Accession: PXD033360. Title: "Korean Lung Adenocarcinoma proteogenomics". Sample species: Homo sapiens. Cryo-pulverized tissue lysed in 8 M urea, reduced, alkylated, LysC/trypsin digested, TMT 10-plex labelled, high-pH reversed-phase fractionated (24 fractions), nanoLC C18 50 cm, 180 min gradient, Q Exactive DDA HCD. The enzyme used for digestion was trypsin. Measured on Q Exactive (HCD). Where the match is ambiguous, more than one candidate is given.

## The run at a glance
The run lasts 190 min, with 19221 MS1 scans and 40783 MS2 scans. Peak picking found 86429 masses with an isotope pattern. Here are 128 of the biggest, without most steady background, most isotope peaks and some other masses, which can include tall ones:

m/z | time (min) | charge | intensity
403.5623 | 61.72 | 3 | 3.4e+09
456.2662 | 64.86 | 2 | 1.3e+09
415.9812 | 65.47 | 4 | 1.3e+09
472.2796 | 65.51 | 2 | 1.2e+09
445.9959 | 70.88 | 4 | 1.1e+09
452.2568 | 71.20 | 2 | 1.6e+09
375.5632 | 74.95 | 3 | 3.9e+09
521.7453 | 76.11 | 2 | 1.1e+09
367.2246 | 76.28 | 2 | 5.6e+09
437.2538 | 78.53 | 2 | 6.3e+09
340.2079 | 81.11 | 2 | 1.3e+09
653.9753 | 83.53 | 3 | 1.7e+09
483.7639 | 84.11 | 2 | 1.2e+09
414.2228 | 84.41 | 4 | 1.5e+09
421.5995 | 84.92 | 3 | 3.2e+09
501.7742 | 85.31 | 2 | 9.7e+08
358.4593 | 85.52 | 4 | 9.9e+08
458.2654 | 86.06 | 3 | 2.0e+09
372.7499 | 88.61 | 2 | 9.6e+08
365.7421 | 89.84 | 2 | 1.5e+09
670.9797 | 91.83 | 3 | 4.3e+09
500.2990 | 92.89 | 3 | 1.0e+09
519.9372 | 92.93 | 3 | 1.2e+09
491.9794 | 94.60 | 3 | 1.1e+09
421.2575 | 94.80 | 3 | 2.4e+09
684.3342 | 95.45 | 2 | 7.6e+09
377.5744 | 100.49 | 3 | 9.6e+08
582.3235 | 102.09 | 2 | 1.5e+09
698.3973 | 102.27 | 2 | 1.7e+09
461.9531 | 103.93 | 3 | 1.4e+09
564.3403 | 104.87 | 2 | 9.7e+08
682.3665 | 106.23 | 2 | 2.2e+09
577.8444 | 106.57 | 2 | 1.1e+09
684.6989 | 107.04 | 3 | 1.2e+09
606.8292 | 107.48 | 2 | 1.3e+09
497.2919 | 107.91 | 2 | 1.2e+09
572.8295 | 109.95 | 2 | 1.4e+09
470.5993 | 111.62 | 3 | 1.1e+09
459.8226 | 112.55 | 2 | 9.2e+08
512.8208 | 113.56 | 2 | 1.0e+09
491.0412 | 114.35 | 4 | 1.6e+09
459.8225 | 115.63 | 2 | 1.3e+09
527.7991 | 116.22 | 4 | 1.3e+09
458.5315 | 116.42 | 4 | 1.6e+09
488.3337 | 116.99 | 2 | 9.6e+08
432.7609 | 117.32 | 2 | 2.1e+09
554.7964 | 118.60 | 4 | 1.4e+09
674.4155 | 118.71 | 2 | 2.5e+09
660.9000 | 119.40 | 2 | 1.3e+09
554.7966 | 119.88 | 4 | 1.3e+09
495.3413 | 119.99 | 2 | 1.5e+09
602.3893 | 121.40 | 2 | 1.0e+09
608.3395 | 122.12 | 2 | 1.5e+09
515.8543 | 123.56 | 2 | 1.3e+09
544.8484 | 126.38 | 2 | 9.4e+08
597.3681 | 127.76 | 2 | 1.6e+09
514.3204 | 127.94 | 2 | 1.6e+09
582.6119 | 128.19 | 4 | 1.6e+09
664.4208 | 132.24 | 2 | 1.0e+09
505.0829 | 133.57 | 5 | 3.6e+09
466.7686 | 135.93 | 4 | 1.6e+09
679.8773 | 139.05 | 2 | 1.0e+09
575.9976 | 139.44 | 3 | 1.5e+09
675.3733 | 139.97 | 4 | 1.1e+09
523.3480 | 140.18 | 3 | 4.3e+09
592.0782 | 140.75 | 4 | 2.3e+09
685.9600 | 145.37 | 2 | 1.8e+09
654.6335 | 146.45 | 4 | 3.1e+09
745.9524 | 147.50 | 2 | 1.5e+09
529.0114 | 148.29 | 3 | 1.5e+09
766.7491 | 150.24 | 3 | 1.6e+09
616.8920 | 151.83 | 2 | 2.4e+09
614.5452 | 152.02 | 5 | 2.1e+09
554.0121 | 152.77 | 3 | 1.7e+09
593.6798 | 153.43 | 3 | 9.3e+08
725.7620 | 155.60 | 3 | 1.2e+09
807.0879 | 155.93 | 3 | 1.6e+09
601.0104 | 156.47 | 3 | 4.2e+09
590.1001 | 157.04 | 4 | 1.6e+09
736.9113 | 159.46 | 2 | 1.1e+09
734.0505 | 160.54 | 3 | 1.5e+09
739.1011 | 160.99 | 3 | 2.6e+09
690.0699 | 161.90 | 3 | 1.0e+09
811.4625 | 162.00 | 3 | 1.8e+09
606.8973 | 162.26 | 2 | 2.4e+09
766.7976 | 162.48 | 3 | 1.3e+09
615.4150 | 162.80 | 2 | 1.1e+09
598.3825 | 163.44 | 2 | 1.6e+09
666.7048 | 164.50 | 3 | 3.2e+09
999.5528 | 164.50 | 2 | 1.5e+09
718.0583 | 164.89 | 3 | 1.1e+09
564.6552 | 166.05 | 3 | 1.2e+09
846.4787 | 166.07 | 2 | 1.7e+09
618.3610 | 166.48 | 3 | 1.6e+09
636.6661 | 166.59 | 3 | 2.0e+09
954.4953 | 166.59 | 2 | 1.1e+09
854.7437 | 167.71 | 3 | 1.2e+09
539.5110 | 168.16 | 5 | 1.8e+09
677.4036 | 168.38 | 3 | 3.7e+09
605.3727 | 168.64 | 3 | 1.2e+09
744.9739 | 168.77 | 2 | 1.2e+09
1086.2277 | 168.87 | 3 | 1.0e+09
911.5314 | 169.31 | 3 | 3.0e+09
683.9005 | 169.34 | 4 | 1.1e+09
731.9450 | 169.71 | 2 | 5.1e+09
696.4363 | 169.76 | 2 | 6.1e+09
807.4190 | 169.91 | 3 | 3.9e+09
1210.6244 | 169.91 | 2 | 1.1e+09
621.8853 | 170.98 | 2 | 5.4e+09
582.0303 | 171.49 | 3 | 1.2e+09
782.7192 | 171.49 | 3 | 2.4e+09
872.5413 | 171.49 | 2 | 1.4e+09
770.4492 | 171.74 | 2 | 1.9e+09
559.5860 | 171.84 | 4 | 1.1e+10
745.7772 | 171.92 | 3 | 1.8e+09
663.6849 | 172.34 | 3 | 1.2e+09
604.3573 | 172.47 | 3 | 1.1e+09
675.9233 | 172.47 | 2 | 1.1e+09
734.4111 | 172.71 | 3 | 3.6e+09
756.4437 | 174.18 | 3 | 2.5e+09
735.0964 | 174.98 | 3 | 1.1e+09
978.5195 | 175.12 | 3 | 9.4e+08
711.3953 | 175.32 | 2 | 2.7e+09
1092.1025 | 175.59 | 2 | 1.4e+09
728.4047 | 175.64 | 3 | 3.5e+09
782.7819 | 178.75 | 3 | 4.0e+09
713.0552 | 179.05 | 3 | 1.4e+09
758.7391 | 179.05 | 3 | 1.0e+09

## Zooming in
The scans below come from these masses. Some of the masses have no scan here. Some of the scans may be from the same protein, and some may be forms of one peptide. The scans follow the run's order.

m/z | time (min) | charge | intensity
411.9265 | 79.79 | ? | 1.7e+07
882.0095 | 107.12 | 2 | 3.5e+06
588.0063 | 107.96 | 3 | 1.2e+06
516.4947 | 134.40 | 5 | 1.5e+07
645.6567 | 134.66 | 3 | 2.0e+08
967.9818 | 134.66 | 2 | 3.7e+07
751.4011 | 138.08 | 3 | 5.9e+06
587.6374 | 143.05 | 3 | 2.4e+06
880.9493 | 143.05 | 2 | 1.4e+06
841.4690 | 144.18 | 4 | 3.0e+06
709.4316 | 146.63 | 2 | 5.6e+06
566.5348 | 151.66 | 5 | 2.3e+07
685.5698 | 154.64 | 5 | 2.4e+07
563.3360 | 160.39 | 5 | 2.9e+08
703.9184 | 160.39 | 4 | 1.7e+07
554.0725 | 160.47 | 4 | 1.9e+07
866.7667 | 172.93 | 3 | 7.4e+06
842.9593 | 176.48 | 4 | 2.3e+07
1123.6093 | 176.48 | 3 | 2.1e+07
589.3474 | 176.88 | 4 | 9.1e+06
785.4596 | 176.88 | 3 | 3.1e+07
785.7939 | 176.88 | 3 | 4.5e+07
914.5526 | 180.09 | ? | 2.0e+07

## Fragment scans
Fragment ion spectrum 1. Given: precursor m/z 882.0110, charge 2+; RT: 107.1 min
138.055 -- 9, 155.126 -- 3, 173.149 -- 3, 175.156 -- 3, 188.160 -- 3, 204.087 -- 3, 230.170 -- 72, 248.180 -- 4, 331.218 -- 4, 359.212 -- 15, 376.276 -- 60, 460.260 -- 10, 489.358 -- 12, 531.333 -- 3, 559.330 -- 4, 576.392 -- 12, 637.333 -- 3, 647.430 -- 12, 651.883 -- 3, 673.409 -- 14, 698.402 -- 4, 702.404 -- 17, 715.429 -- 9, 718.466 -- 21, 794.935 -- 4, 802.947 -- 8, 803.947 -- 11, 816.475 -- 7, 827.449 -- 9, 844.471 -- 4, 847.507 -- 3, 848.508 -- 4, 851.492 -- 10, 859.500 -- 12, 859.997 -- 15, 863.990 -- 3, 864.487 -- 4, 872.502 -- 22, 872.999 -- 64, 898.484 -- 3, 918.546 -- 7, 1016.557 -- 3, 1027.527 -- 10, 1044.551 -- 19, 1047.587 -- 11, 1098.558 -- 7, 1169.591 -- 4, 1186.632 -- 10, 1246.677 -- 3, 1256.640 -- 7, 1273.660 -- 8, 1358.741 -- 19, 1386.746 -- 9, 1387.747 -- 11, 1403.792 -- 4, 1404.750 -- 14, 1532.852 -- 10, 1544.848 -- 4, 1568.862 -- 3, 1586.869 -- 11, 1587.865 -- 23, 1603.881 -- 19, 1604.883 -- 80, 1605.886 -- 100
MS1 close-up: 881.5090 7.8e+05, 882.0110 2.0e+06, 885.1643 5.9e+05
Peak labels:
whole tag: 230.170
a1: 331.218
b1: 359.212
y1: 376.276
b2: 460.260
y2: 489.358
a3: 531.333
b3: 559.330
y3: 576.392
b10++: 637.333
y4: 647.430
y10++: 651.883
b4-NH3: 698.402
y11++: 702.404
b4: 715.429
y5: 718.466
a5: 816.475
b5-NH3: 827.449
b5: 844.471
y6: 847.507
y6 iso1: 848.508
precursor-H2O++: 872.502
precursor-NH3++: 872.999
b6-NH3: 898.484
y7: 918.546
a7: 1016.557
b7-NH3: 1027.527
b7: 1044.551
y8: 1047.587
b8-NH3: 1098.558
b9-NH3: 1169.591
b9: 1186.632
b10-NH3: 1256.640
b10: 1273.660
a11: 1358.741
b11: 1386.746
b11 iso1: 1387.747
Hits: {"[+229.1629]-ETVREAEAASIK[+229.1629] at M+1": "99%"}

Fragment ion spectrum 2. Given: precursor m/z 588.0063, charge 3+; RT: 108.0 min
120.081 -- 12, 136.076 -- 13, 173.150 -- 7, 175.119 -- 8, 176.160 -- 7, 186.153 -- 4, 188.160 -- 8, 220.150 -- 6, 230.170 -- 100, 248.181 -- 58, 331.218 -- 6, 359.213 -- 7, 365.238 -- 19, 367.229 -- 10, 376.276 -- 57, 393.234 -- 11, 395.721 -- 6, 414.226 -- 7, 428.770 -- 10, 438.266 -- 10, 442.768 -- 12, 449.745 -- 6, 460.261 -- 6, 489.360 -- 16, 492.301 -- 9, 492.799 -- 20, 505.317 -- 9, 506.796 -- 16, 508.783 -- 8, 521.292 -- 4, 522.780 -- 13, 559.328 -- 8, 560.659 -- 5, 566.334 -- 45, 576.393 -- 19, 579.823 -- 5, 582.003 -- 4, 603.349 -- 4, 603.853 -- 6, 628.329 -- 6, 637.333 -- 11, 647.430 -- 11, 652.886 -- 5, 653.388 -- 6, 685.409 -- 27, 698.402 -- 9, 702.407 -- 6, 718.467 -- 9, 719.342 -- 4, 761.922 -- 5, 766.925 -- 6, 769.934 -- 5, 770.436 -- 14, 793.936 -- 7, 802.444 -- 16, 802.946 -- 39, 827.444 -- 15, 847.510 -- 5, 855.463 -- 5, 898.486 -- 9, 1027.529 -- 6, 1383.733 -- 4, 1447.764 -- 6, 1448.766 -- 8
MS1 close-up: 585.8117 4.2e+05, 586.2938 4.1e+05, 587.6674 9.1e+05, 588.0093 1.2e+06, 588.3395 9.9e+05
Peak labels:
whole tag: 230.170
a1: 331.218
b1: 359.213
y1: 376.276
b5-NH3++: 414.226
b6-NH3++: 449.745
b2: 460.261
y2: 489.360
b7++: 522.780
b3: 559.328
y3: 576.393
precursor-H2O+++: 582.003
b10-H2O++: 628.329
b10++: 637.333
y4: 647.430
b4-NH3: 698.402
y11++: 702.407
y5: 718.467
b5-NH3: 827.444
y6: 847.510
b6-NH3: 898.486
b7-NH3: 1027.529
Hits: {"[+229.1629]-ETVREAEAASIK[+229.1629]": "99%"}

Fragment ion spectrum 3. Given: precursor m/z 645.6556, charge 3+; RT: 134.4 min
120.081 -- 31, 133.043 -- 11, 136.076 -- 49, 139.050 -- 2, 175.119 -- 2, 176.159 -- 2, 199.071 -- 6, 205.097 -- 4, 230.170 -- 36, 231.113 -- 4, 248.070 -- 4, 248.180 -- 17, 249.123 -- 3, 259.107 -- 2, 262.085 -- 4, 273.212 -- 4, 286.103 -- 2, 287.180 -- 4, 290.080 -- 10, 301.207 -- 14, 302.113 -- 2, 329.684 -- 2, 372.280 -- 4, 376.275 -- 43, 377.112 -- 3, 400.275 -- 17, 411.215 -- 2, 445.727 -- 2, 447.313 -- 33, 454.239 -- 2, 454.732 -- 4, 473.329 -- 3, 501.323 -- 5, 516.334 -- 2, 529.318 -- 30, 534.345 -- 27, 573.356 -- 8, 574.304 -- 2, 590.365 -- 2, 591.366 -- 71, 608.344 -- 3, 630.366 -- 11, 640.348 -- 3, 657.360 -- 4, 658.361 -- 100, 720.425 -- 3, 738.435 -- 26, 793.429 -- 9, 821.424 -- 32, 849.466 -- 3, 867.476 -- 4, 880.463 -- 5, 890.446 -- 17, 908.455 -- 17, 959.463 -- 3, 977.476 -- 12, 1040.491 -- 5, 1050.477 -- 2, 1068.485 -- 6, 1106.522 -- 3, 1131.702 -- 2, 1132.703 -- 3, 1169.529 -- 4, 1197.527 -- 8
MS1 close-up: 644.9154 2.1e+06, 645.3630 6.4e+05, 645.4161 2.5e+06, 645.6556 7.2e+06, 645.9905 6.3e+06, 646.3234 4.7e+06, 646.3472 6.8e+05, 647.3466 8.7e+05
Peak labels:
imm F: 120.081
imm C(cam): 133.043
imm Y: 136.076
FG internal: 205.097
whole tag: 230.170
SC[+57.0215] internal: 248.070
C[+57.0215]E-CO internal: 262.085
a1: 273.212
y4-H2O++: 287.180
C[+57.0215]E internal: 290.080
b1: 301.207
a2: 372.280
y1: 376.275
SC[+57.0215]E internal: 377.112
b2: 400.275
y2: 447.313
a3: 501.323
y3-H2O: 516.334
b3: 529.318
y3: 534.345
y4-H2O: 573.356
y4: 591.366
a4: 630.366
b4-H2O: 640.348
b4: 658.361
y5-H2O: 720.425
y5: 738.435
a5: 793.429
b5: 821.424
y6-H2O: 849.466
y6: 867.476
a6: 880.463
b6-H2O: 890.446
b6: 908.455
a7: 1040.491
b7-H2O: 1050.477
b7: 1068.485
a8: 1169.529
b8: 1197.527
Hits: {"[+229.1629]-AVEEYSC[+57.0215]EFGSAK[+229.1629]": "99%"}

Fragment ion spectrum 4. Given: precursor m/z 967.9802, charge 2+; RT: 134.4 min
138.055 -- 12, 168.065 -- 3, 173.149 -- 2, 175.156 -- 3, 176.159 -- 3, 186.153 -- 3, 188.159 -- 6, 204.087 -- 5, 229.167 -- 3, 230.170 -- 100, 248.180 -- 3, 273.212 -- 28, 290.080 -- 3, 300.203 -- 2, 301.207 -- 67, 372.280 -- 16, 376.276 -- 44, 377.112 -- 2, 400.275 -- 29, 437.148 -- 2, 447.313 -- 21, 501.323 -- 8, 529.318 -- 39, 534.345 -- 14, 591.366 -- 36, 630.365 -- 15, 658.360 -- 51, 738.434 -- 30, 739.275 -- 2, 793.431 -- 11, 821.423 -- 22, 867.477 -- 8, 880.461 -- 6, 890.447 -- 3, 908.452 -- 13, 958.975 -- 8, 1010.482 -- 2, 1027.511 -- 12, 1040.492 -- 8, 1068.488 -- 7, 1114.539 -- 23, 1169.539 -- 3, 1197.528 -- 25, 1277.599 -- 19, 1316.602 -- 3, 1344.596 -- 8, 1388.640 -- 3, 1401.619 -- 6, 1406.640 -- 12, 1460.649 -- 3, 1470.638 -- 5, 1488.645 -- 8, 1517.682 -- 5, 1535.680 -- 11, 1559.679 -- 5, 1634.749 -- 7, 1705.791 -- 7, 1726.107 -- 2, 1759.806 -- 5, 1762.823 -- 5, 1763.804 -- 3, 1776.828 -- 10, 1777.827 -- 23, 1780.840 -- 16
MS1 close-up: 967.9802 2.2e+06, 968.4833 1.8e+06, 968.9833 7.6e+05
The same neutral mass as scan 3, in a different charge state and at about the same time. The peaks in common include that scan's b7, b8, y1, y2, y3, y4, y5 and y6.
Peak labels:
whole tag: 230.170
a1: 273.212
C[+57.0215]E internal: 290.080
b1: 301.207
a2: 372.280
y1: 376.276
SC[+57.0215]E internal: 377.112
b2: 400.275
C[+57.0215]EF internal: 437.148
y2: 447.313
a3: 501.323
b3: 529.318
y3: 534.345
y4: 591.366
a4: 630.365
b4: 658.360
y5: 738.434
a5: 793.431
b5: 821.423
y6: 867.477
a6: 880.461
b6-H2O: 890.447
b6: 908.452
precursor-H2O++: 958.975
y7-NH3: 1010.482
y7: 1027.511
a7: 1040.492
b7: 1068.488
y8: 1114.539
a8: 1169.539
b8: 1197.528
y9: 1277.599
a9: 1316.602
b9: 1344.596
y10-H2O: 1388.640
b10: 1401.619
y10: 1406.640
a11: 1460.649
b11-H2O: 1470.638
b11: 1488.645
y11-H2O: 1517.682
y11: 1535.680
b12: 1559.679
y12: 1634.749
Hits: {"[+229.1629]-AVEEYSC[+57.0215]EFGSAK[+229.1629]": "99%"}

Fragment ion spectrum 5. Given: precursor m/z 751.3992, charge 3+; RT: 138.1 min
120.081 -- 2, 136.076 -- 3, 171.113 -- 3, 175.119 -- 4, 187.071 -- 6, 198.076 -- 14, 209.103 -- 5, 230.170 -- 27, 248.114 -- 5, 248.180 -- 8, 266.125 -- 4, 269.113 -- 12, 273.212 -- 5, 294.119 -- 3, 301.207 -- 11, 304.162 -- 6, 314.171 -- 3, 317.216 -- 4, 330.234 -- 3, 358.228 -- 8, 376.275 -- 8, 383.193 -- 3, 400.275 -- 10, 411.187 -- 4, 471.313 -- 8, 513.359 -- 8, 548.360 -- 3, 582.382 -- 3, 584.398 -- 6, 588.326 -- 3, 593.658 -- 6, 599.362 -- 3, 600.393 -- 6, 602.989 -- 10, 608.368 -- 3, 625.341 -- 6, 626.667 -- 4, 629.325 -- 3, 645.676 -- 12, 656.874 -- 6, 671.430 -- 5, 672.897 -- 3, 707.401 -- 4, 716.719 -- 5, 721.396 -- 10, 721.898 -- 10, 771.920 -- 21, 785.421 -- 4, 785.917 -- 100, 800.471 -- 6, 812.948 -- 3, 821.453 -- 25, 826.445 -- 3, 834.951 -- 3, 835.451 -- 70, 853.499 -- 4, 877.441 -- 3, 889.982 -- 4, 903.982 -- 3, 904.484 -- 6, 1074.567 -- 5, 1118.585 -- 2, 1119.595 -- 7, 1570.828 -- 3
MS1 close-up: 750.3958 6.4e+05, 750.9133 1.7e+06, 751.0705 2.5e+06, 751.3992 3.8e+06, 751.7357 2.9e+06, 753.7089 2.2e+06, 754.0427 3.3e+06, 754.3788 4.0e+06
Peak labels:
GL internal: 171.113
y2-H2O: 187.071
HA internal: 209.103
whole tag: 230.170
HAG internal: 266.125
a1: 273.212
b1: 301.207
b2: 400.275
b3: 513.359
b4-H2O: 582.382
b9++: 599.362
b4: 600.393
b10++: 656.874
b5: 671.430
b11++: 721.396
b11++ iso1: 721.898
b12++: 785.917
b6: 800.471
b13-H2O++: 826.445
b13++: 835.451
b14++: 903.982
b14++ iso1: 904.484
b12: 1570.828
Hits: {"[+229.1629]-AVLSAEQLRDEEVHAGLGE": "90%"}

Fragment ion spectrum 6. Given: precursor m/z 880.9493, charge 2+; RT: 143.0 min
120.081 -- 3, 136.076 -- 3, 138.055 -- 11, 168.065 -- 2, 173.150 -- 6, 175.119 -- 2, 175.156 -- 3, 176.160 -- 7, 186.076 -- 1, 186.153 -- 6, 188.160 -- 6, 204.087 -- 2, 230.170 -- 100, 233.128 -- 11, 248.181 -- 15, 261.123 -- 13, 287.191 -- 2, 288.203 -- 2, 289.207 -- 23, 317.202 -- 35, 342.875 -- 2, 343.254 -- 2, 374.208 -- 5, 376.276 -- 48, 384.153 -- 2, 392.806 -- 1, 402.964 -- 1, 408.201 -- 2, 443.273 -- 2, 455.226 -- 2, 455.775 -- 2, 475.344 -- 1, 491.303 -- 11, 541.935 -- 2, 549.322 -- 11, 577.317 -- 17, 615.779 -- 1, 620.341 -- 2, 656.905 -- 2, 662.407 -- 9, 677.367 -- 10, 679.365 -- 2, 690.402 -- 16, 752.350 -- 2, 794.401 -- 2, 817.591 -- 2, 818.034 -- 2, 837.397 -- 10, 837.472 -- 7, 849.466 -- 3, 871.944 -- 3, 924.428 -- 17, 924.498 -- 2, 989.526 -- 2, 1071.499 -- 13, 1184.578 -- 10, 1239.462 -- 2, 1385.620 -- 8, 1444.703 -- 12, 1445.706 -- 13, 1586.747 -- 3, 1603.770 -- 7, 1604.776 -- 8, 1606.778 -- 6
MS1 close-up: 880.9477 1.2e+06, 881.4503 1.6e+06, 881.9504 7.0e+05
Peak labels:
imm F: 120.081
imm Y: 136.076
whole tag: 230.170
PY-CO internal: 233.128
PY internal: 261.123
a1: 289.207
b1: 317.202
PYL internal: 374.208
y1: 376.276
y2: 491.303
a3: 549.322
b3: 577.317
y3: 620.341
a4: 662.407
y4: 677.367
b4: 690.402
y5: 837.397
b5: 837.472
precursor-H2O++: 871.944
y6: 924.428
b6: 924.498
y7: 1071.499
y8: 1184.578
b10: 1385.620
y10: 1444.703
y10 iso1: 1445.706
Hits: {"[+229.1629]-SPYLFSC[+57.0215]GEDK[+229.1629]": "99%"}

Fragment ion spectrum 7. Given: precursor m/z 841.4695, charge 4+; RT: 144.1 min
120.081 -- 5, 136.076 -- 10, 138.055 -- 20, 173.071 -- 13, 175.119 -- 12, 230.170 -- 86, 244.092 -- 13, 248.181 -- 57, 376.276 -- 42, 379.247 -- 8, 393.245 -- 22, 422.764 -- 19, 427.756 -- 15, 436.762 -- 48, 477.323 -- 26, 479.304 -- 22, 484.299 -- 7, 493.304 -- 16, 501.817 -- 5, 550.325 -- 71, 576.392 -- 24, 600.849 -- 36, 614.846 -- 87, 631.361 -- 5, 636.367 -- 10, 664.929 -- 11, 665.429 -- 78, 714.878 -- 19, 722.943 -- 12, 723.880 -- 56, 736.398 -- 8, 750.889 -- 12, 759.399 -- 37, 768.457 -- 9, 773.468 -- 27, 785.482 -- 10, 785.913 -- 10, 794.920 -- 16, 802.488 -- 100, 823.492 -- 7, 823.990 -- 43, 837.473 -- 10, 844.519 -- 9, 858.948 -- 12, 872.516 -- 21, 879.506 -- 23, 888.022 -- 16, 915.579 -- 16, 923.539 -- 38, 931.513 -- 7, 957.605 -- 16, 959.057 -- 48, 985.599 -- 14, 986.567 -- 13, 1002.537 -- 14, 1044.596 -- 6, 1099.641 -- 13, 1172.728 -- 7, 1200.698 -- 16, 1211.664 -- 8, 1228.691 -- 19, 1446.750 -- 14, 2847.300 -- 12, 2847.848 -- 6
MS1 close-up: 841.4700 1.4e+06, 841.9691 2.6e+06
Peak labels:
whole tag: 230.170
NE internal: 244.092
y1: 376.276
b5++: 393.245
b6-H2O++: 427.756
b6++: 436.762
y2: 477.323
b7-H2O++: 484.299
b7++: 493.304
b8++: 550.325
y3: 576.392
b9++: 614.846
TDGK[+229.1629] internal: 631.361
y8++: 665.429
b10-H2O++: 714.878
y9++: 722.943
b10++: 723.880
b11-NH3++: 750.889
b11++: 759.399
b5-NH3: 768.457
y10++: 773.468
b5: 785.482
b12-H2O++: 785.913
b12++: 794.920
y5: 802.488
y11++: 823.990
a6: 844.519
b13++: 858.948
b6: 872.516
y12-NH3++: 879.506
y12++: 888.022
y6: 915.579
y13++: 923.539
a7: 957.605
y14++: 959.057
b7: 985.599
b8: 1099.641
a9: 1200.698
b9-NH3: 1211.664
b9: 1228.691
b10: 1446.750
Hits: {"[+229.1629]-RSALQSINEW[+31.9898]AAQTTDGK[+229.1629]LPEVTK[+229.1629]": "90%"}

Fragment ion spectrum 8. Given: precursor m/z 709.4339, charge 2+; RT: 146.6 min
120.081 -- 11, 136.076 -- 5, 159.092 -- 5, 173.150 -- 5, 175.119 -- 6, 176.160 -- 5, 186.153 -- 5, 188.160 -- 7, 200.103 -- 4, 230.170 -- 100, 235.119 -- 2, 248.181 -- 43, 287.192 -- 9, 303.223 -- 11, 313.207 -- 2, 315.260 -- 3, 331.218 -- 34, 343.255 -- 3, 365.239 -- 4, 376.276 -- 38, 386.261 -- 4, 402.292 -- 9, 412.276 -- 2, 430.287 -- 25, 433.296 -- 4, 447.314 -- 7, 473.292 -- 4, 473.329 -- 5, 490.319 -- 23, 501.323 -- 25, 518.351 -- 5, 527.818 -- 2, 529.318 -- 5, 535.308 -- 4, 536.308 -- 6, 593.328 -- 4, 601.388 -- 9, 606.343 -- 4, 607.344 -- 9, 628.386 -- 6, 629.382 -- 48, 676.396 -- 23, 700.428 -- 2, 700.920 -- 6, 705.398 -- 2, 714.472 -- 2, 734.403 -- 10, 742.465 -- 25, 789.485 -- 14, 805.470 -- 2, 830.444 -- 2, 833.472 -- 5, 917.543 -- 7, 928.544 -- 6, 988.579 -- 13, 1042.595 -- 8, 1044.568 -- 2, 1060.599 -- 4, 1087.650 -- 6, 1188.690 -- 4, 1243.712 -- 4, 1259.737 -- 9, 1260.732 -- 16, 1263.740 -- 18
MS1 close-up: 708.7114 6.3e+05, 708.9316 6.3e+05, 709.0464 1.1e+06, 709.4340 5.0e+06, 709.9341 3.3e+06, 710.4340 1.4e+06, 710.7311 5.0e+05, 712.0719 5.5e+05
Peak labels:
imm W: 159.092
AQ internal: 200.103
whole tag: 230.170
a1: 303.223
b1: 331.218
y1: 376.276
a2: 402.292
b2-H2O: 412.276
b2: 430.287
y2-NH3: 473.292
a3: 473.329
y2: 490.319
b3: 501.323
a4: 601.388
b4: 629.382
y3: 676.396
precursor-H2O++: 700.428
precursor-NH3++: 700.920
a5: 714.472
b5: 742.465
y4: 789.485
y5: 917.543
b6: 928.544
y6: 988.579
b7: 1042.595
y7: 1087.650
Hits: {"[+229.1629]-TVAQLWNK[+229.1629]": "99%"}

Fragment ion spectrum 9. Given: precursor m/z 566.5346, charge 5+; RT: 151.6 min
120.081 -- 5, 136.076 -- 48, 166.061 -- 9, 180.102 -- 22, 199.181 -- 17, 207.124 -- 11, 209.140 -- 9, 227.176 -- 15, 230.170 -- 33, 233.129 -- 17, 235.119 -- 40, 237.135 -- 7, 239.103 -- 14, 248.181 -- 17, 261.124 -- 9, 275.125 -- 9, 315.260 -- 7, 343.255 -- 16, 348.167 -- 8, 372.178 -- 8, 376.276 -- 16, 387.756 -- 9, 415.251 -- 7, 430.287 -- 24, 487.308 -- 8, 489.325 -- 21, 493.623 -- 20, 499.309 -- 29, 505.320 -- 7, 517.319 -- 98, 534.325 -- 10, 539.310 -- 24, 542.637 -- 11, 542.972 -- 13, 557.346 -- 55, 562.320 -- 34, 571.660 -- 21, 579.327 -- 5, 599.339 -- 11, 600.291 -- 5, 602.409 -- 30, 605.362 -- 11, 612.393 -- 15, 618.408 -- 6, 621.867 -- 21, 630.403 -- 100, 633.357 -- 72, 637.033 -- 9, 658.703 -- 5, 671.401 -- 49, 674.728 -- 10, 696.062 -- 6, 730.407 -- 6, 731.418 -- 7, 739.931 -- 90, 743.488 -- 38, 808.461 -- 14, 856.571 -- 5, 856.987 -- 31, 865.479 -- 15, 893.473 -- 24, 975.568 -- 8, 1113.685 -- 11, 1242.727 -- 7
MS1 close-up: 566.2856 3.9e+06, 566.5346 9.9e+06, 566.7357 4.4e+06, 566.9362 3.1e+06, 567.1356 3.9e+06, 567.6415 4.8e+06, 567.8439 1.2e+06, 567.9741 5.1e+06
Peak labels:
LI-CO internal: 199.181
PH-CO internal: 207.124
HV-CO internal: 209.140
LI internal: 227.176
whole tag: 230.170
PH internal: 235.119
HV internal: 237.135
HH internal: 275.125
a1: 315.260
b1: 343.255
PHH internal: 372.178
y1: 376.276
y4++: 387.756
b2: 430.287
y2-H2O: 487.308
a3: 489.325
y10+++: 493.623
b3-H2O: 499.309
y2: 505.320
b3: 517.319
y11+++: 539.310
y7++: 557.346
y12+++: 571.660
PHHVE internal: 600.291
a4: 602.409
b4-H2O: 612.393
y3: 618.408
y8++: 621.867
b4: 630.403
y9++: 671.401
y15+++: 696.062
y10-NH3++: 731.418
y10++: 739.931
b5: 743.488
y11++: 808.461
b6: 856.571
y12++: 856.987
y7: 1113.685
y8: 1242.727
Hits: {"[+229.1629]-LSSLIILM[+15.9949]PHHVEPLERLEK[+229.1629]": "99%"}

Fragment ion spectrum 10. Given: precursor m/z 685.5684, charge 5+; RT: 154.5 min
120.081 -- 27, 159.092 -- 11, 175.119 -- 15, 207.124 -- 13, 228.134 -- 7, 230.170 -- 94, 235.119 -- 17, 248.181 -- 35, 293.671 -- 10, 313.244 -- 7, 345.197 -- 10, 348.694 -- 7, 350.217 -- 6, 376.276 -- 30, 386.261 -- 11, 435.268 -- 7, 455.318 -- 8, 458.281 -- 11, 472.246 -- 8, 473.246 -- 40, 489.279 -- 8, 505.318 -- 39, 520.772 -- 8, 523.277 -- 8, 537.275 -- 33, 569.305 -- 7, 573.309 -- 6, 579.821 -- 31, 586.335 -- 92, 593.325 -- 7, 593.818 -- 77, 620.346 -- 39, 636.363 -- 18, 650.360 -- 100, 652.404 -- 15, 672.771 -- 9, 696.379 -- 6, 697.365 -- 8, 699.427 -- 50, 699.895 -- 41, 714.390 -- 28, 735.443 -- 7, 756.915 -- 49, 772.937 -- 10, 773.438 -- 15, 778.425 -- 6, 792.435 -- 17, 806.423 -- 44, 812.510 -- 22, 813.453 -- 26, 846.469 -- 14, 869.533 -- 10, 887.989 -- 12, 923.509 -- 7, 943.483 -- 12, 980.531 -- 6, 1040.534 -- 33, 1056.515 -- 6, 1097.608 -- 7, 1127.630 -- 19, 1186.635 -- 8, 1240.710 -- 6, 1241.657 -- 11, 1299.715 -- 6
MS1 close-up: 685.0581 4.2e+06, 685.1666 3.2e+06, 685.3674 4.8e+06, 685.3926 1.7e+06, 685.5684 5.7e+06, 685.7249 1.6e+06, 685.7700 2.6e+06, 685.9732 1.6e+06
Peak labels:
imm F: 120.081
imm W: 159.092
PH-CO internal: 207.124
whole tag: 230.170
PH internal: 235.119
b1: 345.197
y1: 376.276
K[+229.1629]P internal: 455.318
y5++: 472.246
b6++: 473.246
y2: 505.318
y6++: 520.772
b8++: 537.275
b3: 573.309
b9++: 593.818
y3: 620.346
b10++: 650.360
FFK[+229.1629] internal: 652.404
b11++: 699.895
b12++: 756.915
y8++: 772.937
y8++ iso1: 773.438
b13++: 792.435
y4: 806.423
y9++: 846.469
y5: 943.483
y6: 1040.534
b8-NH3: 1056.515
b9: 1186.635
b10: 1299.715
Hits: {"[+229.1629]-DVERTDGALLVNAM[+15.9949]FFK[+229.1629]PHWDEK[+229.1629] at M+2": "99%"}

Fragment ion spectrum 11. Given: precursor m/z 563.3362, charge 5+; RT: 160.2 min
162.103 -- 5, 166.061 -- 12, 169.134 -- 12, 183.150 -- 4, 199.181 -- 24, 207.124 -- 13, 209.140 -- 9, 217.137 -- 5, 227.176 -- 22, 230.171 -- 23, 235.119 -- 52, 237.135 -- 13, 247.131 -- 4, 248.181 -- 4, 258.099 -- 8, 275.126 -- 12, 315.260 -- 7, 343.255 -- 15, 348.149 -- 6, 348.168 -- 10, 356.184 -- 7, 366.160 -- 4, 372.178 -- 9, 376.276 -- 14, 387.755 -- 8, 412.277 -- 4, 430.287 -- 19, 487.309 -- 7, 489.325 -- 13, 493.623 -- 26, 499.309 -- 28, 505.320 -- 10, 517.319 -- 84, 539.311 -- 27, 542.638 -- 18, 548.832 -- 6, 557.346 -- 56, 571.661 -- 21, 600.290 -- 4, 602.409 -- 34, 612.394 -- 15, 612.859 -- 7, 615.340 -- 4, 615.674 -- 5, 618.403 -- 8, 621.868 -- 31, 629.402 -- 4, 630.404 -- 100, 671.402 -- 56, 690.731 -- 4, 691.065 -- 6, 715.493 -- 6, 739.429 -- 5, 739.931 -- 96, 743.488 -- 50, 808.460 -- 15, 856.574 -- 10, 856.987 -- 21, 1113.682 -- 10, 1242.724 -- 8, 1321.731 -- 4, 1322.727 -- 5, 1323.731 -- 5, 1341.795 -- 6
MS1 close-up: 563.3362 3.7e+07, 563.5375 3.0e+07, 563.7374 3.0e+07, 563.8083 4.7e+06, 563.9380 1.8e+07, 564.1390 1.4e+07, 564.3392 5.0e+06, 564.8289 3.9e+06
Relative to scan 9, the neutral mass is about 15.99 Da lighter. Shared peaks include that scan's y8++, y9++, y10++, y10+++, y11++, y11+++, y12++ and y12+++. Moved by the same mass, divided by the ion's charge: that scan's y15+++ to 690.731.
Peak labels:
LI-CO internal: 199.181
PH-CO internal: 207.124
HV-CO internal: 209.140
LI internal: 227.176
whole tag: 230.171
PH internal: 235.119
HV internal: 237.135
HH-CO internal: 247.131
HH internal: 275.126
a1: 315.260
b1: 343.255
MPH internal: 366.160
PHH internal: 372.178
y1: 376.276
y4++: 387.755
b2-H2O: 412.277
b2: 430.287
y2-H2O: 487.309
a3: 489.325
y10+++: 493.623
b3-H2O: 499.309
y2: 505.320
b3: 517.319
y11+++: 539.311
y7-NH3++: 548.832
y7++: 557.346
y12+++: 571.661
PHHVE internal: 600.290
a4: 602.409
b4-H2O: 612.394
y8-H2O++: 612.859
y13+++: 615.340
y13+++ iso1: 615.674
y3: 618.403
y8++: 621.868
b4: 630.404
y9++: 671.402
y15+++: 690.731
y15+++ iso1: 691.065
a5: 715.493
y10++: 739.931
b5: 743.488
y11++: 808.460
b6: 856.574
y12++: 856.987
y7: 1113.682
y8: 1242.724
y9: 1341.795
Hits: {"[+229.1629]-LSSLIILMPHHVEPLERLEK[+229.1629]": "99%"}

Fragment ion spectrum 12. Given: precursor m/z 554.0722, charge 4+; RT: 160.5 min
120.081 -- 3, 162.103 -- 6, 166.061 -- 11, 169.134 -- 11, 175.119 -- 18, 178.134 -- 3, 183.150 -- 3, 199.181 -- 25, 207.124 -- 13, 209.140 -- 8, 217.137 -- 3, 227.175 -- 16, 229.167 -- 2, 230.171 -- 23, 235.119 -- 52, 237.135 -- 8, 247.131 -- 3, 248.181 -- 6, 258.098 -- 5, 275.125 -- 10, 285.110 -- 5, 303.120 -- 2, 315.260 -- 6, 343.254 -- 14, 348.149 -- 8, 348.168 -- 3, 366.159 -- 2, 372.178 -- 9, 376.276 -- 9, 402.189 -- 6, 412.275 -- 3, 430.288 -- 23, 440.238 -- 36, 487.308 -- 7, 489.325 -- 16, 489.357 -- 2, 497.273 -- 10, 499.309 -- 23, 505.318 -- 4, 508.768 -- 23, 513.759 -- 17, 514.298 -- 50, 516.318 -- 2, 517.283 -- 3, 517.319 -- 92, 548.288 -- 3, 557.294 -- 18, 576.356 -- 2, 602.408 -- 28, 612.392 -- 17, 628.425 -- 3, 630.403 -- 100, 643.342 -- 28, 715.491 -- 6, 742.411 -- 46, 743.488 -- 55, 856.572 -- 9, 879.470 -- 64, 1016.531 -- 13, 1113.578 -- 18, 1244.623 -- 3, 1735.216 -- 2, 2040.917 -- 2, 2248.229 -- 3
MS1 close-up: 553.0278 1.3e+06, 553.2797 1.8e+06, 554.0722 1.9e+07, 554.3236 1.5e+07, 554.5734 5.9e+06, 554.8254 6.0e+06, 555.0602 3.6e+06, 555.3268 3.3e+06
Compared with scan 11, this peptide measures about 599.38 Da lighter. Shared peaks include scan 11's b1, b2, b3, b4, b5 and b6. Moved by the same mass, divided by the ion's charge: that scan's y7 to 514.298 (y4 here), y8 to 643.342 (y5 here), y9 to 742.411 (y6 here), y10++ to 440.238 (y7++ here), y11++ to 508.768 (y8++ here).
Peak labels:
y1: 175.119
LI-CO internal: 199.181
PH-CO internal: 207.124
HV-CO internal: 209.140
LI internal: 227.175
whole tag: 230.171
PH internal: 235.119
HV internal: 237.135
HH-CO internal: 247.131
HH internal: 275.125
a1: 315.260
b1: 343.254
MPH internal: 366.159
PHH internal: 372.178
b2-H2O: 412.275
b2: 430.288
y7++: 440.238
a3: 489.325
y4-NH3: 497.273
b3-H2O: 499.309
y8++: 508.768
y4: 514.298
b3: 517.319
y9-H2O++: 548.288
y9++: 557.294
a4: 602.408
b4-H2O: 612.392
b4: 630.403
y5: 643.342
a5: 715.491
y6: 742.411
b5: 743.488
b6: 856.572
y7: 879.470
y8: 1016.531
y9: 1113.578
y10: 1244.623
Hits: {"[+229.1629]-LSSLIILMPHHVEPLER": "99%"}

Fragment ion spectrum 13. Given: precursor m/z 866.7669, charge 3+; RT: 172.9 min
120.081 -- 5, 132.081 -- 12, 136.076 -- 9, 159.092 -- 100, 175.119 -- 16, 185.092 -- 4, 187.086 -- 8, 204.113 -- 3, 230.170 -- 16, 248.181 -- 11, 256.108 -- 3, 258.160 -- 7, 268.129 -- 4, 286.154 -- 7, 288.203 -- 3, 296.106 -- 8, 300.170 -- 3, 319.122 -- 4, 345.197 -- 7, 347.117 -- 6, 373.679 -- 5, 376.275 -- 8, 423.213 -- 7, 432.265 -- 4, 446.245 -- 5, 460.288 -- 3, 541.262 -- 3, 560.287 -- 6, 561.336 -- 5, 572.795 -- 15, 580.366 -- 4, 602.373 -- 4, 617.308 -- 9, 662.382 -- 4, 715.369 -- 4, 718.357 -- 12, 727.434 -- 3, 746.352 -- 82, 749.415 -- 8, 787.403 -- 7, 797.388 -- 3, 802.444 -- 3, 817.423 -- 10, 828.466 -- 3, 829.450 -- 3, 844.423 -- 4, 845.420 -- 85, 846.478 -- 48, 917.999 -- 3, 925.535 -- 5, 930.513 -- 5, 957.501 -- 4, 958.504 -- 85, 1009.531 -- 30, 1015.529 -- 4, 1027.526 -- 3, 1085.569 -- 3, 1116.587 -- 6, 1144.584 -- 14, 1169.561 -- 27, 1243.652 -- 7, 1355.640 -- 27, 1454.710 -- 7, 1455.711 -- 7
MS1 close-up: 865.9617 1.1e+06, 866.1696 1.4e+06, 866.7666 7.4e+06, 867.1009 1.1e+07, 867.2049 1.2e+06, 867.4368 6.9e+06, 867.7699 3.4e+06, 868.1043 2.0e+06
Peak labels:
imm Y: 136.076
imm W: 159.092
y1: 175.119
PS internal: 185.092
whole tag: 230.170
WV-CO internal: 258.160
WV internal: 286.154
y2: 288.203
LW internal: 300.170
WC[+57.0215]-CO internal: 319.122
b1: 345.197
WC[+57.0215] internal: 347.117
b2: 446.245
y4: 460.288
b3: 560.287
y5: 561.336
b4: 617.308
y6: 662.382
a5: 718.357
b5: 746.352
y7: 749.415
a6: 817.423
b6: 845.420
a7: 930.513
b7: 958.504
y9: 1009.531
a8: 1116.587
b8: 1144.584
y10: 1169.561
b9: 1243.652
y11: 1355.640
y12: 1454.710
y12 iso1: 1455.711
Hits: {"[+229.1629]-DTNGEVLWVWC[+57.0215]YPSTTATLR": "99%"}

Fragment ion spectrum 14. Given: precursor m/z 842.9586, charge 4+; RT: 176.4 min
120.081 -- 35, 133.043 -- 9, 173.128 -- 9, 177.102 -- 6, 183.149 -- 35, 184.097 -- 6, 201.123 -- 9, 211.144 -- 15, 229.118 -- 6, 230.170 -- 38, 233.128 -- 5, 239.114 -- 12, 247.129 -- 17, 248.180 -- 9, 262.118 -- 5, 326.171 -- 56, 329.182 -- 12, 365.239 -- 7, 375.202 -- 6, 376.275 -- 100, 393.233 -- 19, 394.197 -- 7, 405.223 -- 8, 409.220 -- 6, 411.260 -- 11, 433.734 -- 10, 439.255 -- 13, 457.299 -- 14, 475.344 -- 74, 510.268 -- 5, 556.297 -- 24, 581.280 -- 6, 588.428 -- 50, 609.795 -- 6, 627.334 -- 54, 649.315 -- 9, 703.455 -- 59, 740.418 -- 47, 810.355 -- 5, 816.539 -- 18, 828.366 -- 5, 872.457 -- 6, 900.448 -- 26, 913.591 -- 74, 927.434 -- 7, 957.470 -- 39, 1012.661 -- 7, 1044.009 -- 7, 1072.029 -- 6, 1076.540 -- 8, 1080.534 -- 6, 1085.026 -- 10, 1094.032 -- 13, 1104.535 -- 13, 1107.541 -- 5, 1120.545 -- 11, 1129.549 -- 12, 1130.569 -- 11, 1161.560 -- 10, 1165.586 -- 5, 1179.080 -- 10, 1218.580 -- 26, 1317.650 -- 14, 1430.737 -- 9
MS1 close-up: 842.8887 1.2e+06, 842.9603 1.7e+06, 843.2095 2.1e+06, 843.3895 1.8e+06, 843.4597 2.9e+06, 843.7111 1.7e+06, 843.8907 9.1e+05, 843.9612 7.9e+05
Peak labels:
imm F: 120.081
imm C(cam): 133.043
LS-CO internal: 173.128
PL-CO internal: 183.149
LS internal: 201.123
PL internal: 211.144
LD internal: 229.118
whole tag: 230.170
TH internal: 239.114
GFG internal: 262.118
PLD internal: 326.171
a1: 365.239
y1: 376.275
b1: 393.233
GLTH internal: 409.220
PLDL internal: 439.255
y6++: 457.299
y2: 475.344
b2: 556.297
y3: 588.428
b3: 627.334
y4: 703.455
b4: 740.418
y5: 816.539
a5: 872.457
b5: 900.448
y6: 913.591
b6: 957.470
y7: 1012.661
a7: 1076.540
b18-H2O++: 1085.026
b18++: 1094.032
b7: 1104.535
b19-H2O++: 1120.545
b19++: 1129.549
b8: 1161.560
b20++: 1179.080
b9: 1218.580
b10: 1317.650
b11: 1430.737
Hits: {"[+229.1629]-YYALC[+57.0215]GFGGVLSC[+57.0215]GLTHTAVVPLDLVK[+229.1629]": "99%"}

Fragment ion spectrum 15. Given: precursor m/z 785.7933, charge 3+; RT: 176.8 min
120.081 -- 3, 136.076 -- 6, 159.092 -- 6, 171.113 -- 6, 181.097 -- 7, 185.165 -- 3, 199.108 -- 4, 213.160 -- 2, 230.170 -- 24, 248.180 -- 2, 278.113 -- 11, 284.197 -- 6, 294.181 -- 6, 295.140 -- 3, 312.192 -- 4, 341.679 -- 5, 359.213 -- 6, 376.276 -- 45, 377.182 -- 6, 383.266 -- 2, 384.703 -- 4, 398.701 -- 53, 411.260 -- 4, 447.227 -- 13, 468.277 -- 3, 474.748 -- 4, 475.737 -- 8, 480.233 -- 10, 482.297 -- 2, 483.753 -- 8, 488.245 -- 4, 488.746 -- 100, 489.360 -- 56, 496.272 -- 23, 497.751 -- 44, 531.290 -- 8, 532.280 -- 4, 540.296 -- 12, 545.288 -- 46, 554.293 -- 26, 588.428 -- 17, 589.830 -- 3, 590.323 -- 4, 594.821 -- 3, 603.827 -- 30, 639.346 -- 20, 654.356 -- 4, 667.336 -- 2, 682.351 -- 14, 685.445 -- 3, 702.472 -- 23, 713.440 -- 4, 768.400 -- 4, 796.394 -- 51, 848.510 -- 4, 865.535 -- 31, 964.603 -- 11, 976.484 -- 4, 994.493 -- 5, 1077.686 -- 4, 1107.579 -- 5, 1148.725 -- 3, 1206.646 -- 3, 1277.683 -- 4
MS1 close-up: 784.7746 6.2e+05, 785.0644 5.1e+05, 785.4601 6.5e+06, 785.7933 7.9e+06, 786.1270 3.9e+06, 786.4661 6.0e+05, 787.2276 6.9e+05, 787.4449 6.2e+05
Peak labels:
imm Y: 136.076
imm W: 159.092
VA internal: 171.113
PT-H2O internal: 181.097
IV-CO internal: 185.165
PT internal: 199.108
IV internal: 213.160
whole tag: 230.170
YN internal: 278.113
IVA internal: 284.197
PTI-H2O internal: 294.181
PTI internal: 312.192
b3++: 341.679
b1: 359.213
y1: 376.276
VYN internal: 377.182
VALV internal: 383.266
b4++: 398.701
PTIV internal: 411.260
b5++: 447.227
a2: 468.277
PTIVA internal: 482.297
b6-H2O++: 488.746
y2: 489.360
b2: 496.272
b6++: 497.751
b7-H2O++: 545.288
b7++: 554.293
y3: 588.428
b8-H2O++: 594.821
b8++: 603.827
b9++: 639.346
a3: 654.356
b3: 682.351
y4-NH3: 685.445
y4: 702.472
a4: 768.400
b4: 796.394
y5-NH3: 848.510
y5: 865.535
y6: 964.603
b6-H2O: 976.484
b6: 994.493
y7: 1077.686
b7: 1107.579
y8: 1148.725
b8: 1206.646
b9: 1277.683
Hits: {"[+229.1629]-EHWNPTIVALVYNVLK[+229.1629] at M+1": "99%"}

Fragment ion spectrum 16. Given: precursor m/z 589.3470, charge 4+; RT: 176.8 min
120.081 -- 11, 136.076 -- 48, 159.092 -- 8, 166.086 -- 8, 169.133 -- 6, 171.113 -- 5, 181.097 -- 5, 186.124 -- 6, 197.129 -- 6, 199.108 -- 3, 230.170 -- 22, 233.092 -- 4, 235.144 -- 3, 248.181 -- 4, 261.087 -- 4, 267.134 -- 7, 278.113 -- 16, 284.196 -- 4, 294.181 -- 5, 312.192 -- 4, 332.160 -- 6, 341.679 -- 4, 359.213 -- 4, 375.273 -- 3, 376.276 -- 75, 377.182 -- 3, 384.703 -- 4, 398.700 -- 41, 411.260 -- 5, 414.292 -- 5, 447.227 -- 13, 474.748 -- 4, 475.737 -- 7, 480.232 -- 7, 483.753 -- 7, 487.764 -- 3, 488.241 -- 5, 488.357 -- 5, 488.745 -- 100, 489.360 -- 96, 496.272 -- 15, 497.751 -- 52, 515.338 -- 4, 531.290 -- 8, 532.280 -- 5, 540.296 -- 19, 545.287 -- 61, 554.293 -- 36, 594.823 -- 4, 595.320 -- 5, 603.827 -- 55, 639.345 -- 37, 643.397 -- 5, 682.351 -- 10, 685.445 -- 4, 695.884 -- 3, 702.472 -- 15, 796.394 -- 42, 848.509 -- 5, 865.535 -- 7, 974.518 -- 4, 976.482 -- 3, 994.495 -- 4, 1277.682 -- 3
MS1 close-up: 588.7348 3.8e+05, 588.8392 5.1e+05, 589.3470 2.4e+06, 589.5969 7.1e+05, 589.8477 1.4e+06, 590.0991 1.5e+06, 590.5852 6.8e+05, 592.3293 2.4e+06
Peak labels:
imm Y: 136.076
imm W: 159.092
VA internal: 171.113
PT-H2O internal: 181.097
PT internal: 199.108
whole tag: 230.170
YN internal: 278.113
IVA internal: 284.196
PTI-H2O internal: 294.181
PTI internal: 312.192
b3++: 341.679
b1: 359.213
y1: 376.276
VYN internal: 377.182
b4++: 398.700
PTIV internal: 411.260
b5++: 447.227
b6-H2O++: 488.745
y2: 489.360
b2: 496.272
b6++: 497.751
b7-H2O++: 545.287
b7++: 554.293
b8-H2O++: 594.823
b8-H2O++ iso1: 595.320
b8++: 603.827
b9++: 639.345
b3: 682.351
y4-NH3: 685.445
b10++: 695.884
y4: 702.472
b4: 796.394
y5-NH3: 848.509
y5: 865.535
b6-H2O: 976.482
b6: 994.495
b9: 1277.682
Hits: {"[+229.1629]-EHWNPTIVALVYNVLK[+229.1629]": "99%"}

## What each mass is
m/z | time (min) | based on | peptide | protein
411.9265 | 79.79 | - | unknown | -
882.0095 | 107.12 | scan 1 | [+229.1629]-ETVREAEAASIK[+229.1629] at M+1 | VCL
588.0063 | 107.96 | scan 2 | [+229.1629]-ETVREAEAASIK[+229.1629] | VCL
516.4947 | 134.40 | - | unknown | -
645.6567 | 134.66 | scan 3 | [+229.1629]-AVEEYSC[+57.0215]EFGSAK[+229.1629] | SLC25A3
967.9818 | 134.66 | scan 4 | [+229.1629]-AVEEYSC[+57.0215]EFGSAK[+229.1629] | SLC25A3
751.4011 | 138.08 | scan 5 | [+229.1629]-AVLSAEQLRDEEVHAGLGE | SERPINH1
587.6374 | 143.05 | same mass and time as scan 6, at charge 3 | [+229.1629]-SPYLFSC[+57.0215]GEDK[+229.1629] | PLRG1
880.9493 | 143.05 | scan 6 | [+229.1629]-SPYLFSC[+57.0215]GEDK[+229.1629] | PLRG1
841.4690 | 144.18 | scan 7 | [+229.1629]-RSALQSINEW[+31.9898]AAQTTDGK[+229.1629]LPEVTK[+229.1629] | SERPINH1
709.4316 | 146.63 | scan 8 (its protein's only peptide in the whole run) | [+229.1629]-TVAQLWNK[+229.1629] | OSGEP (rests on one peptide)
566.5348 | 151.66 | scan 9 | [+229.1629]-LSSLIILM[+15.9949]PHHVEPLERLEK[+229.1629] | SERPINH1
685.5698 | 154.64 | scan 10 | [+229.1629]-DVERTDGALLVNAM[+15.9949]FFK[+229.1629]PHWDEK[+229.1629] at M+2 | SERPINH1
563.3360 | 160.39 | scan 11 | [+229.1629]-LSSLIILMPHHVEPLERLEK[+229.1629] | SERPINH1
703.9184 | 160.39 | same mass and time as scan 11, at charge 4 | [+229.1629]-LSSLIILMPHHVEPLERLEK[+229.1629] | SERPINH1
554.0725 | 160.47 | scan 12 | [+229.1629]-LSSLIILMPHHVEPLER | SERPINH1
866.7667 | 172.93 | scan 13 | [+229.1629]-DTNGEVLWVWC[+57.0215]YPSTTATLR | DENND10 (or a close relative)
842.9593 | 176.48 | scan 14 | [+229.1629]-YYALC[+57.0215]GFGGVLSC[+57.0215]GLTHTAVVPLDLVK[+229.1629] | SLC25A3
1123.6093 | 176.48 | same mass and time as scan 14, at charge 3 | [+229.1629]-YYALC[+57.0215]GFGGVLSC[+57.0215]GLTHTAVVPLDLVK[+229.1629] | SLC25A3
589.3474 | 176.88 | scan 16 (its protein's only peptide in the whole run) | [+229.1629]-EHWNPTIVALVYNVLK[+229.1629] | PPP2R5A (rests on one peptide)
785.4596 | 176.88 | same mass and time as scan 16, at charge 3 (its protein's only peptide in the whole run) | [+229.1629]-EHWNPTIVALVYNVLK[+229.1629] | PPP2R5A (rests on one peptide)
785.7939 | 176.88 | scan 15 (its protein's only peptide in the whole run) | [+229.1629]-EHWNPTIVALVYNVLK[+229.1629] at M+1 | PPP2R5A (rests on one peptide)
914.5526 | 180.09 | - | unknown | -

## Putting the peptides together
- Scans 3, 4 and 14: 2 peptides of Isoform B of Solute carrier family 25 member 3 (SLC25A3, Q00325-2). These scans cover residues 50-89 of its 361 residues.
- Scans 5, 7, 9, 10, 11 and 12: 5 peptides of Serpin H1 (SERPINH1, P50454). These scans cover residues 95-113, 167-213 and 264-283 of its 418 residues.